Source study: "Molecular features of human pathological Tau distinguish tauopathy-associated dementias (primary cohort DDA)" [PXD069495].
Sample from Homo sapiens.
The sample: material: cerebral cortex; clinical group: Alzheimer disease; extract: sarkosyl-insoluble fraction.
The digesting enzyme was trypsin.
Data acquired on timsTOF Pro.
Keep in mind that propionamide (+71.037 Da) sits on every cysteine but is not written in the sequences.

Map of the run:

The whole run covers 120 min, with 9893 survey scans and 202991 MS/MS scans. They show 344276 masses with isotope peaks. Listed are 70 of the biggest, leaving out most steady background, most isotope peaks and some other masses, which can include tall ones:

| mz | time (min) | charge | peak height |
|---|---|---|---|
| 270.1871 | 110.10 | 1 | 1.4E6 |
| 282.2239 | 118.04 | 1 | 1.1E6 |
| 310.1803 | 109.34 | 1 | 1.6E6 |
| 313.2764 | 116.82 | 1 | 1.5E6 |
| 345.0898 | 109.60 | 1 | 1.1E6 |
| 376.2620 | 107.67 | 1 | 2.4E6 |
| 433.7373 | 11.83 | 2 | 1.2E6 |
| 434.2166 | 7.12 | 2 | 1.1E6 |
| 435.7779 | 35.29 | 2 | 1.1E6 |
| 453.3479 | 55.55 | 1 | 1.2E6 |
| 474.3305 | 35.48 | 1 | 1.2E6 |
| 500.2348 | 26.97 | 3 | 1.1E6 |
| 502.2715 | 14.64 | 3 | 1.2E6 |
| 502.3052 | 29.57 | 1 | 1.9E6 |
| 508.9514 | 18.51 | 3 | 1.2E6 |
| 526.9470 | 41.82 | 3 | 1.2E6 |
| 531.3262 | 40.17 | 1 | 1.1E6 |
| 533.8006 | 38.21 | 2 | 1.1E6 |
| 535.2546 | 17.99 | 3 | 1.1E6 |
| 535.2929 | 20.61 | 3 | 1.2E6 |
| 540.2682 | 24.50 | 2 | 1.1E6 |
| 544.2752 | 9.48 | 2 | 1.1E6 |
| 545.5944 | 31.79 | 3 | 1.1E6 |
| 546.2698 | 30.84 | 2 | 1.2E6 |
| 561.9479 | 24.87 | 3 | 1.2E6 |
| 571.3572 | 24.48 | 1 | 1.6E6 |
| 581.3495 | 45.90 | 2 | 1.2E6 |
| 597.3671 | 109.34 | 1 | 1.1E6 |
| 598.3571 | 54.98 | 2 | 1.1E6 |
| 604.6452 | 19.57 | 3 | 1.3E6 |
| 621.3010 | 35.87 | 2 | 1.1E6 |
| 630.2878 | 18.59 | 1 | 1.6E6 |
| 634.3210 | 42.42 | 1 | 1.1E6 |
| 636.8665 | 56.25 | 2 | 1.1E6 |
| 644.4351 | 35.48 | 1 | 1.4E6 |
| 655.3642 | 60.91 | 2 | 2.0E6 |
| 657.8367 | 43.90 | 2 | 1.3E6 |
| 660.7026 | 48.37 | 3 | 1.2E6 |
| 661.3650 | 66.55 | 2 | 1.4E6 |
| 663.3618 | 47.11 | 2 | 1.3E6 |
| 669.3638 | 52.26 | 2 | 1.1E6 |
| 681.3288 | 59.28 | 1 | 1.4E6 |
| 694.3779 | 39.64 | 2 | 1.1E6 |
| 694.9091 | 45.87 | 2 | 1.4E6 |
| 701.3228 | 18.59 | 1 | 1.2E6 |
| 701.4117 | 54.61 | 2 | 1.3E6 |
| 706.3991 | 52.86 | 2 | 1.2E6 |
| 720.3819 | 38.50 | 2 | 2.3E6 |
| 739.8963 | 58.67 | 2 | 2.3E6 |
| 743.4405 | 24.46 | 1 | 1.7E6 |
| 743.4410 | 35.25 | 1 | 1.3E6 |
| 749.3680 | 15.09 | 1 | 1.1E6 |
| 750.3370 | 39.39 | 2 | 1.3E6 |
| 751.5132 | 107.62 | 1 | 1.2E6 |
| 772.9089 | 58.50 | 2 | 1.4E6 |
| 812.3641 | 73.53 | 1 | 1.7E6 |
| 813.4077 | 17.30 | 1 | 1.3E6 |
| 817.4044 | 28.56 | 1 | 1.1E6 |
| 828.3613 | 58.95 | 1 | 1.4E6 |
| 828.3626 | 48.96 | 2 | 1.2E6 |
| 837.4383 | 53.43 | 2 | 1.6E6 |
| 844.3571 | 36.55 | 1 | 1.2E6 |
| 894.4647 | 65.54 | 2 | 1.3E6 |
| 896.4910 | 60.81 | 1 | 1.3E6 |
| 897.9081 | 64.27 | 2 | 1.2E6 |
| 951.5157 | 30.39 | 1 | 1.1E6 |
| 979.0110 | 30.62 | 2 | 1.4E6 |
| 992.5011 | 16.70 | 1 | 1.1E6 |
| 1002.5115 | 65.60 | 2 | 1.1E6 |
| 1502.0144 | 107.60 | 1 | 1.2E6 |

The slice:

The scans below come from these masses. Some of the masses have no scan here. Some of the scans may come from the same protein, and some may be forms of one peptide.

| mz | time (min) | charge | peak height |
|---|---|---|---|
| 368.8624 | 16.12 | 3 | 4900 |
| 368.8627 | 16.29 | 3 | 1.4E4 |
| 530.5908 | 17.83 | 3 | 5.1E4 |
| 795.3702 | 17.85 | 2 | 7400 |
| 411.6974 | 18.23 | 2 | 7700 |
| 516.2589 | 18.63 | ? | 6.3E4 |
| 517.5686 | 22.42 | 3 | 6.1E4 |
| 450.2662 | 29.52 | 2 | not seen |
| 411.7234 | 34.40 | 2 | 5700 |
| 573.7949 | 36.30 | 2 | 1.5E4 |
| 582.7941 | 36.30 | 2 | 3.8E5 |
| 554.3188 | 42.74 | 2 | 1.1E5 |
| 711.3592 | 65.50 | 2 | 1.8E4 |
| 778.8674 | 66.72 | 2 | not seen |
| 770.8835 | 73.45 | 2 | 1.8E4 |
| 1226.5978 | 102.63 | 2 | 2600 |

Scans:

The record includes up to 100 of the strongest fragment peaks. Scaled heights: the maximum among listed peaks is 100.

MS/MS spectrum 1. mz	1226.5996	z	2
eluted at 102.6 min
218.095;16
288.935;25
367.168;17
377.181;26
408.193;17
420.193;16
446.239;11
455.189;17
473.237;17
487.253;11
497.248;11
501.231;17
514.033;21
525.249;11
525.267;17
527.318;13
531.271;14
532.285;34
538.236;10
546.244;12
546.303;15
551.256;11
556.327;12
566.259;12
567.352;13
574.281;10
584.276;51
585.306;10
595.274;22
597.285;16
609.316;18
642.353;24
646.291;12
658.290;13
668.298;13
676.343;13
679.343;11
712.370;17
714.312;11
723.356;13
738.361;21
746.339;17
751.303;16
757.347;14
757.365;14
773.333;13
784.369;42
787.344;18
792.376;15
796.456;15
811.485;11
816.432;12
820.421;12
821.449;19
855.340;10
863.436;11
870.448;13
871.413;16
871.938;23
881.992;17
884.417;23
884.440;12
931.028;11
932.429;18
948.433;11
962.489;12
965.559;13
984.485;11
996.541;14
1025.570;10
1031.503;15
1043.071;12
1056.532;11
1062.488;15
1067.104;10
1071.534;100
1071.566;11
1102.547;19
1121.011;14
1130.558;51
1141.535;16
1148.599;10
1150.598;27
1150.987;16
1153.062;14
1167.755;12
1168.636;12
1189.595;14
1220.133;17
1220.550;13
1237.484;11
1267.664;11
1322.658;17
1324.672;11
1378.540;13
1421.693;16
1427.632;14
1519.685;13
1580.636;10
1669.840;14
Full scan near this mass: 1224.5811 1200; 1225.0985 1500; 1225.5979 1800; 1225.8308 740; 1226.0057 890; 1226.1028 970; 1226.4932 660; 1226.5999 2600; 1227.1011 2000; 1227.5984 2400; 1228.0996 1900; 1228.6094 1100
Fragment assignments: {"y3": 377.18, "b3": 408.19, "y5": 595.27, "y7": 821.45, "b7": 884.42, "b8": 1031.50, "y18++": 1071.53, "b9": 1130.56, "y10": 1148.60, "y19++": 1153.06, "y11": 1322.66, "y12": 1421.69, "y14": 1669.84}
Candidate sequences:
1. FYPLDFTFVCPTEIIAFSDR, probability 99%
From: Peroxiredoxin-1 (PRDX1, Q06830)

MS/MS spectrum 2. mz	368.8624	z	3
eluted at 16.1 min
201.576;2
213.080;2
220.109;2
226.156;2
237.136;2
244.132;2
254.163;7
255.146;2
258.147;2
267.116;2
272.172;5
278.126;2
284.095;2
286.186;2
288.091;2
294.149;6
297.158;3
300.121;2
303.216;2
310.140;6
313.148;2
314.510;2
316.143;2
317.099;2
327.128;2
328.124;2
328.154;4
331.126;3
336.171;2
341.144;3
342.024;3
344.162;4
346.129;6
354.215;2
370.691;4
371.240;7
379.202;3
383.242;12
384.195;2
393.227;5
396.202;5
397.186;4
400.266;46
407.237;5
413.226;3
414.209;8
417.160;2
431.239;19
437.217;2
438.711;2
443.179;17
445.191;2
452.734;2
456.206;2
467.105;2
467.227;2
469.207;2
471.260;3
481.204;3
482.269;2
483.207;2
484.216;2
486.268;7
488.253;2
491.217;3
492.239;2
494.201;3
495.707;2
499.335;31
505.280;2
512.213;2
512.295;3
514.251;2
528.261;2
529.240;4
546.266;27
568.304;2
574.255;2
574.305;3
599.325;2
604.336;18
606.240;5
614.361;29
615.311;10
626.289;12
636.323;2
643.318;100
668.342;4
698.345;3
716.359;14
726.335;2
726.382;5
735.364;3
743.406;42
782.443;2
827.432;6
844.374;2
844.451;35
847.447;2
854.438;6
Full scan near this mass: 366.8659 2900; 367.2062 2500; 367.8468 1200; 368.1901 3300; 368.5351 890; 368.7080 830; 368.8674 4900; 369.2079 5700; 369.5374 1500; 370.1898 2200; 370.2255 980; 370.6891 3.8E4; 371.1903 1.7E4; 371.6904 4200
Fragment assignments: {"y2-NH3": 286.19, "y2": 303.22, "b3-H2O": 344.16, "y3-NH3": 383.24, "y3": 400.27, "internal PTED": 443.18, "internal TEDV": 445.19, "y8++": 471.26, "b4": 491.22, "y4": 499.34, "b5": 606.24, "y5": 614.36, "y6-NH3": 726.38, "y6": 743.41, "y7-NH3": 827.43, "y7": 844.45}
Candidate sequences:
1. YPTEDVPRK, probability 99%
From: Large ribosomal subunit protein eL6 (RPL6, Q02878)

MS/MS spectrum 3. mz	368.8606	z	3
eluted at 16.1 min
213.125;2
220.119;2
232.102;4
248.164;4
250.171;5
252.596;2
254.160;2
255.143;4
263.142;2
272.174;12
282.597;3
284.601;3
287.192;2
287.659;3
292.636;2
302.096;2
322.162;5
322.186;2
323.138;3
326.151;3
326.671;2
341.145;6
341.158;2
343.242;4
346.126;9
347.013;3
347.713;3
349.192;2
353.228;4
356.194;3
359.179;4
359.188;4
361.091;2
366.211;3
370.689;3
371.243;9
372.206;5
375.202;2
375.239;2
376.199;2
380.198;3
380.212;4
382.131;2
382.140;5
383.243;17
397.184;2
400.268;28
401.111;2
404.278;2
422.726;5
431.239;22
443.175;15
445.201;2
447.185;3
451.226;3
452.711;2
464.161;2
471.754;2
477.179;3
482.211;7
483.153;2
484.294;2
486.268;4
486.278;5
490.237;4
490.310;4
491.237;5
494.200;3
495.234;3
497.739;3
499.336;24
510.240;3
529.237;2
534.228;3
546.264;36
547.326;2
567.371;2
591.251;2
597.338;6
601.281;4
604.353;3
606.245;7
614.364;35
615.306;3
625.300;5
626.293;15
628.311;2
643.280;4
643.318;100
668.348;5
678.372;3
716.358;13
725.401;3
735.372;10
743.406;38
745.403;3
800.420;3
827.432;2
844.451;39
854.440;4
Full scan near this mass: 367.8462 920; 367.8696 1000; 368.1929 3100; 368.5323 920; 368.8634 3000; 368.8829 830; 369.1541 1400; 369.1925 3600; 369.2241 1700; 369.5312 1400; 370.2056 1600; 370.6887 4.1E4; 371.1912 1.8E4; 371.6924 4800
The same precursor as scan 2 and at about the same time. Recurring here: scan 2's b5, y3, y4, y5, y6 and y7.
Fragment assignments: {"y4++": 250.17, "internal TED": 346.13, "internal VPR": 353.23, "y6++": 372.21, "y3-NH3": 383.24, "y3": 400.27, "y7++": 422.73, "internal PTED": 443.18, "y4": 499.34, "y5-NH3": 597.34, "b5": 606.25, "y5": 614.36, "y6-H2O": 725.40, "y6": 743.41, "y7-NH3": 827.43, "y7": 844.45}
Candidate sequences:
1. YPTEDVPRK, probability 99%
From: Large ribosomal subunit protein eL6 (RPL6, Q02878)

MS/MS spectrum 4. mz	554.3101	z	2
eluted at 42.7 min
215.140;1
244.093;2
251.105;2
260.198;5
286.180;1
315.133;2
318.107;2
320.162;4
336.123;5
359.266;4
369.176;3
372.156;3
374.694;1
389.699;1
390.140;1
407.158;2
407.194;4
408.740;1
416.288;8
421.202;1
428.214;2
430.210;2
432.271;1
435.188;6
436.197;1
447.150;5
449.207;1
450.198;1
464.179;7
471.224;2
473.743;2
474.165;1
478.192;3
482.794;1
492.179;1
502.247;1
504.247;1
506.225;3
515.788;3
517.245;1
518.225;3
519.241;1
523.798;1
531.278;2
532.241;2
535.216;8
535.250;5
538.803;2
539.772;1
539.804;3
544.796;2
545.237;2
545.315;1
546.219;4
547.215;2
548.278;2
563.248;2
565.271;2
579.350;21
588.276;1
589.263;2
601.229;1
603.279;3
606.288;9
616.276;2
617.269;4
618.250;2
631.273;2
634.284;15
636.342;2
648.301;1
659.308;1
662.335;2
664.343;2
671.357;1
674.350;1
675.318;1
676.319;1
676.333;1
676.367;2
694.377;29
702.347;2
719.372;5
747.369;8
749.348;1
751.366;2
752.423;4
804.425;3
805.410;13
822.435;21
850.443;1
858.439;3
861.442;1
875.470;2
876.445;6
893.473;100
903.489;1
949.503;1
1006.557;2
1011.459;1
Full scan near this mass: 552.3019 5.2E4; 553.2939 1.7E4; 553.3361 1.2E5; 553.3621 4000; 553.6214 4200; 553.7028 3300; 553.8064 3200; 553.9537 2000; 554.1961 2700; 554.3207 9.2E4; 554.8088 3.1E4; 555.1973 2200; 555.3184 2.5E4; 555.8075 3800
Fragment assignments: {"b2": 215.14, "internal QD": 244.09, "y2": 260.20, "b3": 286.18, "internal AQD": 315.13, "internal YGV": 320.16, "y3": 359.27, "internal QDY": 407.16, "y4": 416.29, "internal IAQD": 428.21, "internal DYGV": 435.19, "internal QDYG": 464.18, "internal AQDY": 478.19, "y5": 579.35, "y6-H2O": 676.37, "y6": 694.38, "b7": 749.35, "y7-H2O": 804.43, "y7-NH3": 805.41, "y7": 822.44, "y8-H2O": 875.47, "y8-NH3": 876.45, "y8": 893.47, "y9": 1006.56}
Candidate sequences:
1. TIAQDYGVLK, probability 99%
From: Peroxiredoxin-1 (PRDX1, Q06830)

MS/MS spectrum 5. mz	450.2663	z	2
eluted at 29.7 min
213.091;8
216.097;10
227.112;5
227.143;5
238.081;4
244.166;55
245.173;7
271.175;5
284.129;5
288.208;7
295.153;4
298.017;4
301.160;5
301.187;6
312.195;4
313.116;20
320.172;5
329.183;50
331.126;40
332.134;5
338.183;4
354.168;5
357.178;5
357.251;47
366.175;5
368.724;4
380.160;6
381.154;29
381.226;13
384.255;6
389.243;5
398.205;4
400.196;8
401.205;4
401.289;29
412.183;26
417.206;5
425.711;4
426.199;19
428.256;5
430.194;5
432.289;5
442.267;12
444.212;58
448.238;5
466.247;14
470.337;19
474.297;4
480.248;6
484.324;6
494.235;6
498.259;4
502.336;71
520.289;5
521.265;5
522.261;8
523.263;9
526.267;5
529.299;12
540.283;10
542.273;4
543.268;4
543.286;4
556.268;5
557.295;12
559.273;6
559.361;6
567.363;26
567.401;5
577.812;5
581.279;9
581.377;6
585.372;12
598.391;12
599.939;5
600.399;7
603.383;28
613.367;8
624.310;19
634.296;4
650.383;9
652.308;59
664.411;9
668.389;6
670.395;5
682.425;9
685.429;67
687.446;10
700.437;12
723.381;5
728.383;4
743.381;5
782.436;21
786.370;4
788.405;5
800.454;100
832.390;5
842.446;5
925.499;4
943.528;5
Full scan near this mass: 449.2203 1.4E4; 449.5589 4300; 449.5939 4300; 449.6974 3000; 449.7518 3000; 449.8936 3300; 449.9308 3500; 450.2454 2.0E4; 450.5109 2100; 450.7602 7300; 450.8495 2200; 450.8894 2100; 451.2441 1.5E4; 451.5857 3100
Fragment assignments: {"y2-NH3": 227.14, "y2": 244.17, "b3-H2O": 284.13, "internal DSQ-H2O": 313.12, "internal SQI": 329.18, "internal DSQ": 331.13, "y3": 357.25, "b4-H2O": 412.18, "b4": 430.19, "internal SQIL": 442.27, "internal DSQI": 444.21, "y4": 470.34, "b5": 543.29, "y5-NH3": 581.38, "y5": 598.39, "y6-NH3": 668.39, "y6": 685.43, "y7-H2O": 782.44, "y7": 800.45}
Candidate sequences:
1. VDSQILPK, probability 99%
From: Large ribosomal subunit protein eL6 (RPL6, Q02878)

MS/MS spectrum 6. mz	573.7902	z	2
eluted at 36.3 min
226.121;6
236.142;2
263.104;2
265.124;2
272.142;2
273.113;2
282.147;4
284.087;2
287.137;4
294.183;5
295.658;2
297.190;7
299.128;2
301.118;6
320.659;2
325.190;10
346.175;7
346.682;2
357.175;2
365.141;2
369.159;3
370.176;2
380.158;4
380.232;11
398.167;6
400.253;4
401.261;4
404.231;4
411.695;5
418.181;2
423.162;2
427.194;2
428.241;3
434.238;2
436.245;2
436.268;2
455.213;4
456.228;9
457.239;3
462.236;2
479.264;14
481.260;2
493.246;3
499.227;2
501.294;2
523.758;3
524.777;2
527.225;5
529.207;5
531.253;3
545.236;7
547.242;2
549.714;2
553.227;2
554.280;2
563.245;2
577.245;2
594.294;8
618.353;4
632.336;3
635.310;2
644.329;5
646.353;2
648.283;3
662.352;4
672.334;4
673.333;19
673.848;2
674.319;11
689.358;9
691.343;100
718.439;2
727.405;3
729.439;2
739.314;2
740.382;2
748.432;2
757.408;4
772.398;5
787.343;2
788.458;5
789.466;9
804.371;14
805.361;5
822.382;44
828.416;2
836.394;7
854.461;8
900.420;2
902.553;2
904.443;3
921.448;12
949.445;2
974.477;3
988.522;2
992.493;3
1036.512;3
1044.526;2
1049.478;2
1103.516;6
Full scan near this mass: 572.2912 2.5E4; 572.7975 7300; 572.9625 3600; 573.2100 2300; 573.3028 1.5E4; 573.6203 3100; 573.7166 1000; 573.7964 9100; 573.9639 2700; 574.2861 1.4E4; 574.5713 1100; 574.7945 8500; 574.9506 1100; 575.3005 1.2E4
Fragment assignments: {"b3": 226.12, "y2": 294.18, "internal DGQ": 301.12, "b4": 325.19, "y6++": 346.18, "internal PDGQ": 398.17, "y3-H2O": 404.23, "y7++": 411.70, "b5": 456.23, "y4-NH3": 462.24, "y4": 479.26, "internal PDGQF": 545.24, "y5": 594.29, "y6-H2O": 673.33, "y6-NH3": 674.32, "y6": 691.34, "y7-H2O": 804.37, "y7-NH3": 805.36, "y7": 822.38, "y8": 921.45, "y9-H2O": 974.48, "y9": 992.49}
Candidate sequences:
1. AT[Dehydrated]AVMPDGQFK, probability 85%
From: Peroxiredoxin-1 (PRDX1, Q06830)

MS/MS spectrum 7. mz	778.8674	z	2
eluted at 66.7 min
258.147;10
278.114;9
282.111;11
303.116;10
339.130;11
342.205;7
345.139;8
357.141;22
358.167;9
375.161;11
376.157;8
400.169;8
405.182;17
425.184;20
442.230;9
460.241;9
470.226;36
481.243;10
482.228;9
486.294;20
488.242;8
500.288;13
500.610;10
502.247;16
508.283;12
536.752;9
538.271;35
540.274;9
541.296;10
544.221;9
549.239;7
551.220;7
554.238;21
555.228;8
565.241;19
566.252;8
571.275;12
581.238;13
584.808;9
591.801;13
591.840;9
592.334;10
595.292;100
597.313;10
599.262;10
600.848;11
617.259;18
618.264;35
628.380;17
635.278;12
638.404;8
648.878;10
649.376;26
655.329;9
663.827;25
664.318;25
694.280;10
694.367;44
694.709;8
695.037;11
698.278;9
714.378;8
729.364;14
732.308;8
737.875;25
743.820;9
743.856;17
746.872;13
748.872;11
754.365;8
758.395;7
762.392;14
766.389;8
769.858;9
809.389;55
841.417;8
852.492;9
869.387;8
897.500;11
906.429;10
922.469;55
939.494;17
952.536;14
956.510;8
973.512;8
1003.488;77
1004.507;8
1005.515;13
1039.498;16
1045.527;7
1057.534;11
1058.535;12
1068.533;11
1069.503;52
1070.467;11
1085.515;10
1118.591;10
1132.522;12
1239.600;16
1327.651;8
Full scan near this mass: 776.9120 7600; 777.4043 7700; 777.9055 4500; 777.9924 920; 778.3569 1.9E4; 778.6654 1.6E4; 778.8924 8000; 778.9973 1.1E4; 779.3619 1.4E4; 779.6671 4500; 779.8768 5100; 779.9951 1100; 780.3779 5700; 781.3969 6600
Fragment assignments: {"internal SGL": 258.15, "b4-H2O": 357.14, "internal M[Oxidation]LD": 376.16, "internal SGLM[Oxidation]": 405.18, "a5": 460.24, "b5-H2O": 470.23, "b5": 488.24, "y4": 538.27, "b6-CH4SO": 571.28, "y10++": 591.80, "y5": 595.29, "b6-H2O": 617.26, "b6": 635.28, "y12++": 663.83, "y6": 694.37, "parent-CH4SO++": 746.87, "parent-H2O++": 769.86, "y7": 809.39, "y8": 922.47, "y9-CH4SO": 1005.52, "y9": 1069.50, "y10-CH4SO": 1118.59, "y11": 1239.60}
Candidate sequences:
1. ETSGLM[Oxidation]LDVGPYMK, probability 99%
From: Phospholysine phosphohistidine inorganic pyrophosphate phosphatase (LHPP, Q9H008)

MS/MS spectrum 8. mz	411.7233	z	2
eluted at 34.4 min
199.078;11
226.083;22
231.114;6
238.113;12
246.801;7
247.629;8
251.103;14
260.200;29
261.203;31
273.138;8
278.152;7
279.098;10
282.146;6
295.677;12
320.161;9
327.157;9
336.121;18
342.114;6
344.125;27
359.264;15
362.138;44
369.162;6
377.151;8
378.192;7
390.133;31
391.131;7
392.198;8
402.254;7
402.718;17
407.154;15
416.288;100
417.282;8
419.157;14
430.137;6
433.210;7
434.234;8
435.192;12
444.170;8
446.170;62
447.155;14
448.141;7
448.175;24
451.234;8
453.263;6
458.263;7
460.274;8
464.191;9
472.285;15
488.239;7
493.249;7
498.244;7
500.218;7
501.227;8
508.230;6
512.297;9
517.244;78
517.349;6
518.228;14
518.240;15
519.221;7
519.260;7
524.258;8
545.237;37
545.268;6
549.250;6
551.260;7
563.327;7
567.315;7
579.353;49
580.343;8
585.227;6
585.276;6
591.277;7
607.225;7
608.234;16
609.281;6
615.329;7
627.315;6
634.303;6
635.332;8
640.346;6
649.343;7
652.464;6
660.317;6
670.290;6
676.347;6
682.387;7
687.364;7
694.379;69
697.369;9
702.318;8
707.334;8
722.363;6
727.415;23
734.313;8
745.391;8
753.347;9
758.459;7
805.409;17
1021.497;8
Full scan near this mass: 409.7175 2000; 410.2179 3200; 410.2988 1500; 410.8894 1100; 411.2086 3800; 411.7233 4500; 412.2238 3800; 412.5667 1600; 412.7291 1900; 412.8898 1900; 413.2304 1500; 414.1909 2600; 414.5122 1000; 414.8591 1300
Compared with scan 4, the neutral mass is about 285.17 Da lighter. Recurring here: that scan's y2, y3, y4, y5 and y6.
Fragment assignments: {"b2-H2O": 226.08, "y2": 260.20, "internal YGV": 320.16, "internal DYG": 336.12, "y3": 359.26, "b3-NH3": 390.13, "parent-H2O++": 402.72, "b3": 407.15, "y4": 416.29, "internal DYGV": 435.19, "b4-H2O": 446.17, "b4-NH3": 447.16, "b5-H2O": 545.24, "y5": 579.35, "y6": 694.38}
Candidate sequences:
1. QDYGVLK, probability 98%
From: Peroxiredoxin-1 (PRDX1, Q06830)

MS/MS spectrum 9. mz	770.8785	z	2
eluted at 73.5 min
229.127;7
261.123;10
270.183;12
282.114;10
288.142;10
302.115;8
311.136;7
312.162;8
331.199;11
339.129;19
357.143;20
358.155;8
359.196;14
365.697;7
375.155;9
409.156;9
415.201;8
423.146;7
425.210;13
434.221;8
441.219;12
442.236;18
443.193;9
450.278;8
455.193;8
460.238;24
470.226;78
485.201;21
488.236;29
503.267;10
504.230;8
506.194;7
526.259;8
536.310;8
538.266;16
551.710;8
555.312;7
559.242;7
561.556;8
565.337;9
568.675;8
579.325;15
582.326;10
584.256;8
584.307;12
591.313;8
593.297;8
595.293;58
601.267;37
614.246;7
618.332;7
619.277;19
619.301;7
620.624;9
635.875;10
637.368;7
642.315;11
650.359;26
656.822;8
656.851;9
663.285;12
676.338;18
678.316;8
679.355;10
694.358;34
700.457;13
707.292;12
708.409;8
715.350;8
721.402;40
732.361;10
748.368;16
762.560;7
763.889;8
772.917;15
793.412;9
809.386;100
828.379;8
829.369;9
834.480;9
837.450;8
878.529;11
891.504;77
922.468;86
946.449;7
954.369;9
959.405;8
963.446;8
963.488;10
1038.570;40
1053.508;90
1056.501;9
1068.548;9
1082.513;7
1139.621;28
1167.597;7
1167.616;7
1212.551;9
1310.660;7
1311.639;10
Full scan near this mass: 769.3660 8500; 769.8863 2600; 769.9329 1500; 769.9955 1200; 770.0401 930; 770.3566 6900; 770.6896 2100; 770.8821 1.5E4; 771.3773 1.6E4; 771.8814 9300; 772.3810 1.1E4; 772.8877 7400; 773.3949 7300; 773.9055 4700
Compared with scan 7, the neutral mass is about 15.98 Da lighter. Recurring here: scan 7's b5, y4, y5, y6, y7 and y8. Moved by the same mass: scan 7's y9 to 1053.51.
Fragment assignments: {"y2-NH3": 261.12, "b4-H2O": 357.14, "internal TSGL": 359.20, "b4": 375.16, "y3": 441.22, "a5": 460.24, "b5-H2O": 470.23, "b5": 488.24, "y4": 538.27, "y5": 595.29, "b6-H2O": 601.27, "b6": 619.28, "y6": 694.36, "b7": 732.36, "y7": 809.39, "b8-H2O": 829.37, "y8": 922.47, "b9": 946.45, "y9": 1053.51, "b11-H2O": 1082.51, "y12": 1310.66}
Candidate sequences:
1. ETSGLMLDVGPYMK, probability 99%
From: Phospholysine phosphohistidine inorganic pyrophosphate phosphatase (LHPP, Q9H008)
Probably mixed in: ANDTTFGLAAGVFTR, charge 2, m/z 770.89; its peaks: y5 579.33, y6 650.36, y7 721.40, y8 834.48, y9 891.50, y10 1038.57, y11 1139.62

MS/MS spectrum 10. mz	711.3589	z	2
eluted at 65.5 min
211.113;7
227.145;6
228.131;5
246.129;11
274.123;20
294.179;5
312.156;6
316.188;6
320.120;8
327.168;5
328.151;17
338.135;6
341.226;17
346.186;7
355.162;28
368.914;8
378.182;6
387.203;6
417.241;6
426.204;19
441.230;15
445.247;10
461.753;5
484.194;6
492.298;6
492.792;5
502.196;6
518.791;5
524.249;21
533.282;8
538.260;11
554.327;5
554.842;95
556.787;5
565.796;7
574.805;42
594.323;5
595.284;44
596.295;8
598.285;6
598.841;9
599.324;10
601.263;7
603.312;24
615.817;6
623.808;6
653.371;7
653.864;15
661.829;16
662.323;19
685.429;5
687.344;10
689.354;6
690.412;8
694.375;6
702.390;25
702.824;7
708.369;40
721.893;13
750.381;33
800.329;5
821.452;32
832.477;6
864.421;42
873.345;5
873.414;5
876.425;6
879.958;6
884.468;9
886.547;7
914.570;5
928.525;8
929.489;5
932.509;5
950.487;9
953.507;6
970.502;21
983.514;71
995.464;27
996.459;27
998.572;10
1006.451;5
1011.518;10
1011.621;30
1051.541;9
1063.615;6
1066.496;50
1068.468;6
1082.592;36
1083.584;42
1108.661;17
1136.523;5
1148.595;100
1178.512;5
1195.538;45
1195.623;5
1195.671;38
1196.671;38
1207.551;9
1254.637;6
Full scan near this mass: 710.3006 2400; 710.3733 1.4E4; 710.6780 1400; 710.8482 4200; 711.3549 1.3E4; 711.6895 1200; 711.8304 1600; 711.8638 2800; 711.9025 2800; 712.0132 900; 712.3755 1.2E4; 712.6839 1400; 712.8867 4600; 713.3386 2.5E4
Compared with scan 1, the neutral mass is about 1030.48 Da lighter. The peaks in common include that scan's y5, y7 and y10.
Fragment assignments: {"a2": 246.13, "b2": 274.12, "internal PTE": 328.15, "internal CPTE": 502.20, "y4": 524.25, "y10-H2O++": 565.80, "y10++": 574.81, "y5": 595.28, "b5": 601.26, "y11++": 661.83, "y6": 708.37, "y7": 821.45, "y8": 950.49, "y9": 1051.54, "y10": 1148.60}
Candidate sequences:
1. VCPTEIIAFSDR, probability 99%
From: Peroxiredoxin-1 (PRDX1, Q06830)

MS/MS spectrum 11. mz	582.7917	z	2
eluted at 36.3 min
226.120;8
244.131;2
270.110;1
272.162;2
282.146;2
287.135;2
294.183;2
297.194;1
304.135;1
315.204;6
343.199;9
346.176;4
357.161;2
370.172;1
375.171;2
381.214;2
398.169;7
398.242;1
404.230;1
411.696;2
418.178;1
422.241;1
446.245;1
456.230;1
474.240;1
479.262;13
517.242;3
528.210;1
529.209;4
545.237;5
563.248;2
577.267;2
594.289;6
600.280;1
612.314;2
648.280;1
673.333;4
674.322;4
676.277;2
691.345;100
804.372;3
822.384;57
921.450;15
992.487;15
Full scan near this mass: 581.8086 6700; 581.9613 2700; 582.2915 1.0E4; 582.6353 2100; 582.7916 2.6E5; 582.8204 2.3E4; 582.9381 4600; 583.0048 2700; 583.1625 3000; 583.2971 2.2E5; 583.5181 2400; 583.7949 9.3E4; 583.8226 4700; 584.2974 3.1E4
Against scan 6, the neutral mass is about 18.00 Da heavier. Shared peaks include scan 6's y4, y5, y6, y6++, y7, y7++, y8 and y9. Moved by the same mass: scan 6's b3 to 244.13, b4 to 343.20, b5 to 474.24.
Fragment assignments: {"b3-H2O": 226.12, "b3": 244.13, "internal PDG": 270.11, "internal TAV": 272.16, "y2": 294.18, "a4": 315.20, "b4": 343.20, "y6++": 346.18, "internal PDGQ": 398.17, "y3-H2O": 404.23, "y7++": 411.70, "y3": 422.24, "a5": 446.25, "b5-H2O": 456.23, "b5": 474.24, "y4": 479.26, "internal PDGQF": 545.24, "y5-NH3": 577.27, "y5": 594.29, "y6-H2O": 673.33, "y6-NH3": 674.32, "y6": 691.35, "y7-H2O": 804.37, "y7": 822.38, "y8": 921.45, "y9": 992.49}
Candidate sequences:
1. ATAVMPDGQFK, probability 99%
From: Peroxiredoxin-1 (PRDX1, Q06830)

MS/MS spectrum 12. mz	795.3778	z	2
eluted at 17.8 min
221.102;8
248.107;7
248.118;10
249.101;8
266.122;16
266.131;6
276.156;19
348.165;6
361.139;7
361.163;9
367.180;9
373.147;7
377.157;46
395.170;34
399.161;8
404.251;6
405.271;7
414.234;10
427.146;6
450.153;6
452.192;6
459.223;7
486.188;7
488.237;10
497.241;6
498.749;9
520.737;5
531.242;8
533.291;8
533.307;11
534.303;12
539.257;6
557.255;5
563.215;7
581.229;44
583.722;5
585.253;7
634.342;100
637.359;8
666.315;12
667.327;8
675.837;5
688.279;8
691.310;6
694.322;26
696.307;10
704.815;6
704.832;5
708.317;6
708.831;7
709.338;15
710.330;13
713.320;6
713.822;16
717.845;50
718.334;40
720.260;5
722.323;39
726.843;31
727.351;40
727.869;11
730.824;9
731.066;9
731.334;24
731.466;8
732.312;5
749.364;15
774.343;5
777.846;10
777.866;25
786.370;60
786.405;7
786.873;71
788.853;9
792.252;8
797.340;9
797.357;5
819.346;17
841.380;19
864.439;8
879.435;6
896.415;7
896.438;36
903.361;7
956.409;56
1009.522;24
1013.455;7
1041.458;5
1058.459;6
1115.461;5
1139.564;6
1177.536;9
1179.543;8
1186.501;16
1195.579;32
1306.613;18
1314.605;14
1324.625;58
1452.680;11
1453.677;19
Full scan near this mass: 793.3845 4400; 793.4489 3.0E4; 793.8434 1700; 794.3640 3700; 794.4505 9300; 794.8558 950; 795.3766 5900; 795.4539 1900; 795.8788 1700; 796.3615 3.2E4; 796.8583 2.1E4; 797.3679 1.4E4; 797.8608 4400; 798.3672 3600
Fragment assignments: {"b2-H2O": 248.12, "b2-NH3": 249.10, "b2": 266.12, "y2": 276.16, "b3-H2O": 377.16, "b3": 395.17, "y3": 404.25, "b4": 452.19, "internal TEKE": 488.24, "y4": 533.29, "b5-H2O": 563.22, "b5": 581.23, "y5": 634.34, "b6": 694.32, "b12-H2O++": 713.32, "b12-NH3++": 713.82, "y12-H2O++": 717.85, "y12-NH3++": 718.33, "b12++": 722.32, "y12++": 726.84, "y12++ isotope": 727.35, "y6": 749.36, "parent-H2O++": 786.37, "parent-NH3++": 786.87, "b7": 841.38, "y7": 896.44, "b8": 956.41, "y8": 1009.52, "b10": 1186.50, "y10": 1195.58, "y11-H2O": 1306.61, "b11": 1314.61, "y11": 1324.63, "y12": 1452.68, "y12 isotope": 1453.68}
Candidate sequences:
1. HQEGEIFDTEKEK, probability 99%
From: Large ribosomal subunit protein eL6 (RPL6, Q02878)

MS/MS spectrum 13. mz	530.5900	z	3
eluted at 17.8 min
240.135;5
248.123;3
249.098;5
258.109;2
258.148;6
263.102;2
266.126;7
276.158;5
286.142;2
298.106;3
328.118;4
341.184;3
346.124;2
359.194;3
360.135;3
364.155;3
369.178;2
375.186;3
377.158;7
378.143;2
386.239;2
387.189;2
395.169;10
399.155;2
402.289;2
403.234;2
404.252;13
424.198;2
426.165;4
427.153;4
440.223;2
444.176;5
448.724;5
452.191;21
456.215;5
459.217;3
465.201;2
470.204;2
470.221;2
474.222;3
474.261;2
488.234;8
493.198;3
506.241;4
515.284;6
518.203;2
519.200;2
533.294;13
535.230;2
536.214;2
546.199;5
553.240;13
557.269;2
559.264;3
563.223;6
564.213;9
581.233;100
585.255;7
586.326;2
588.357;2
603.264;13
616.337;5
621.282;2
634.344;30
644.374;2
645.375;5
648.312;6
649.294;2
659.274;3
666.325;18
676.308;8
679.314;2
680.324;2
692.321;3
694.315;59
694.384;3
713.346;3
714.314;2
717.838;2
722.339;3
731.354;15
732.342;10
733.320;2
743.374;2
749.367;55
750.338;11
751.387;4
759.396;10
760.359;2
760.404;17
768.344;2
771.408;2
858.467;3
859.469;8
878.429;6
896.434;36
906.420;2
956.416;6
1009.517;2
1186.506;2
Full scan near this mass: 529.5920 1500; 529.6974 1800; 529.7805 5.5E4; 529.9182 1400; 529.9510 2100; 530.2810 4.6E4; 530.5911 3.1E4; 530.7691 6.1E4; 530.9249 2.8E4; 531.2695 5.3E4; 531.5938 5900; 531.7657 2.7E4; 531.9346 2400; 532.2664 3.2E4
Same neutral mass as scan 12, in a different charge state and at about the same time. Shared peaks include scan 12's b10, y2, y3, y4, y5, y6, y7 and y8.
Fragment assignments: {"b2-NH3": 249.10, "internal QE": 258.11, "y2-H2O": 258.15, "internal FD": 263.10, "b2": 266.13, "y2": 276.16, "internal DTE-H2O": 328.12, "internal TEK-H2O": 341.18, "internal DTE": 346.12, "internal TEK": 359.19, "internal EKE-H2O": 369.18, "y6++": 375.19, "b3-H2O": 377.16, "b3-NH3": 378.14, "y3-H2O": 386.24, "internal EKE": 387.19, "b3": 395.17, "y3": 404.25, "a4": 424.20, "internal QEGE": 444.18, "y7++": 448.72, "b4": 452.19, "b8-NH3++": 470.20, "internal DTEK": 474.22, "internal TEKE": 488.23, "internal FDTE": 493.20, "y4-H2O": 515.28, "y4": 533.29, "a5": 553.24, "b5-H2O": 563.22, "b5-NH3": 564.21, "b5": 581.23, "y5-H2O": 616.34, "y5": 634.34, "b11-NH3++": 649.29, "a6": 666.33, "b6-H2O": 676.31, "b6": 694.32, "y12-H2O++": 717.84, "y6-H2O": 731.35, "y6-NH3": 732.34, "y6": 749.37, "y7-H2O": 878.43, "y7": 896.43, "b8": 956.42, "y8": 1009.52, "b10": 1186.51}
Candidate sequences:
1. HQEGEIFDTEKEK, probability 99%
From: Large ribosomal subunit protein eL6 (RPL6, Q02878)

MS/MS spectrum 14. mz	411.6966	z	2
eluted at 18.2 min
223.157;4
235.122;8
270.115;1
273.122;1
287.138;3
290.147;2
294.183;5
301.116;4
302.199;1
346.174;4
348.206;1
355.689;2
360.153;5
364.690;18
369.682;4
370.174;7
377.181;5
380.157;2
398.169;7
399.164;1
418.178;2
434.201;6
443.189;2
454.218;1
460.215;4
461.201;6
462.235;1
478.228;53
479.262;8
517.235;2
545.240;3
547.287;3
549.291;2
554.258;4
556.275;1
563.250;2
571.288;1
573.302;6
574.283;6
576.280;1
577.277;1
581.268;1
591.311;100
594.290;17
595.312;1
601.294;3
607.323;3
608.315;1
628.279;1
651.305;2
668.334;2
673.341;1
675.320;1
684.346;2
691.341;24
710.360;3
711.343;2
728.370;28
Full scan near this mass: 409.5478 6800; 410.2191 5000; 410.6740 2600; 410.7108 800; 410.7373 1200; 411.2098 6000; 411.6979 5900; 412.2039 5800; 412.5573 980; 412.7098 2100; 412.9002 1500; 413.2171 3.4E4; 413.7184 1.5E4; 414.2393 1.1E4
Against scan 11, this peptide measures about 342.19 Da lighter. The peaks in common include that scan's y2, y4, y5, y6 and y6++.
Fragment assignments: {"y2": 294.18, "y6++": 346.17, "y4-NH3": 462.24, "y4": 479.26, "y5-H2O": 576.28, "y5": 594.29, "y6": 691.34}
Candidate sequences:
1. MPDGQFK, probability 95%
From: Peroxiredoxin-1 (PRDX1, Q06830)

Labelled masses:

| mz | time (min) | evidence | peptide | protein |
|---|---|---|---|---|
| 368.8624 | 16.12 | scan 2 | YPTEDVPRK | RPL6 |
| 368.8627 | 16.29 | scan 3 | YPTEDVPRK | RPL6 |
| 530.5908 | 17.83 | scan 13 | HQEGEIFDTEKEK | RPL6 |
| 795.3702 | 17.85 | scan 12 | HQEGEIFDTEKEK | RPL6 |
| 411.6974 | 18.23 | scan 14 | MPDGQFK | PRDX1 |
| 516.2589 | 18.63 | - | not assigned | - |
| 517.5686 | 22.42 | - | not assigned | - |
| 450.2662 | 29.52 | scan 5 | VDSQILPK | RPL6 |
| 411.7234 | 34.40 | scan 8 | QDYGVLK | PRDX1 |
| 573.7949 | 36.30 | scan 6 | AT[Dehydrated]AVMPDGQFK | PRDX1 |
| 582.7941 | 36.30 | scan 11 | ATAVMPDGQFK | PRDX1 |
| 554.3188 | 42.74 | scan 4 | TIAQDYGVLK | PRDX1 |
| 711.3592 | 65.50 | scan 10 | VCPTEIIAFSDR | PRDX1 |
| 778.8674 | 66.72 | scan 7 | ETSGLM[Oxidation]LDVGPYMK | LHPP |
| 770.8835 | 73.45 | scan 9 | ETSGLMLDVGPYMK | LHPP |
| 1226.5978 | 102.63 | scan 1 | FYPLDFTFVCPTEIIAFSDR | PRDX1 |

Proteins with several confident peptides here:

- Scans 1, 4, 6, 8, 10, 11 and 14: 6 peptides of Peroxiredoxin-1 (PRDX1, Q06830). These scans cover residues 17-27, 43-62 and 111-120 of its 199 residues.
- Scans 2, 3, 5, 12 and 13: 3 peptides of Large ribosomal subunit protein eL6 (RPL6, Q02878). These scans cover residues 116-124, 227-239 and 253-260 of its 288 residues.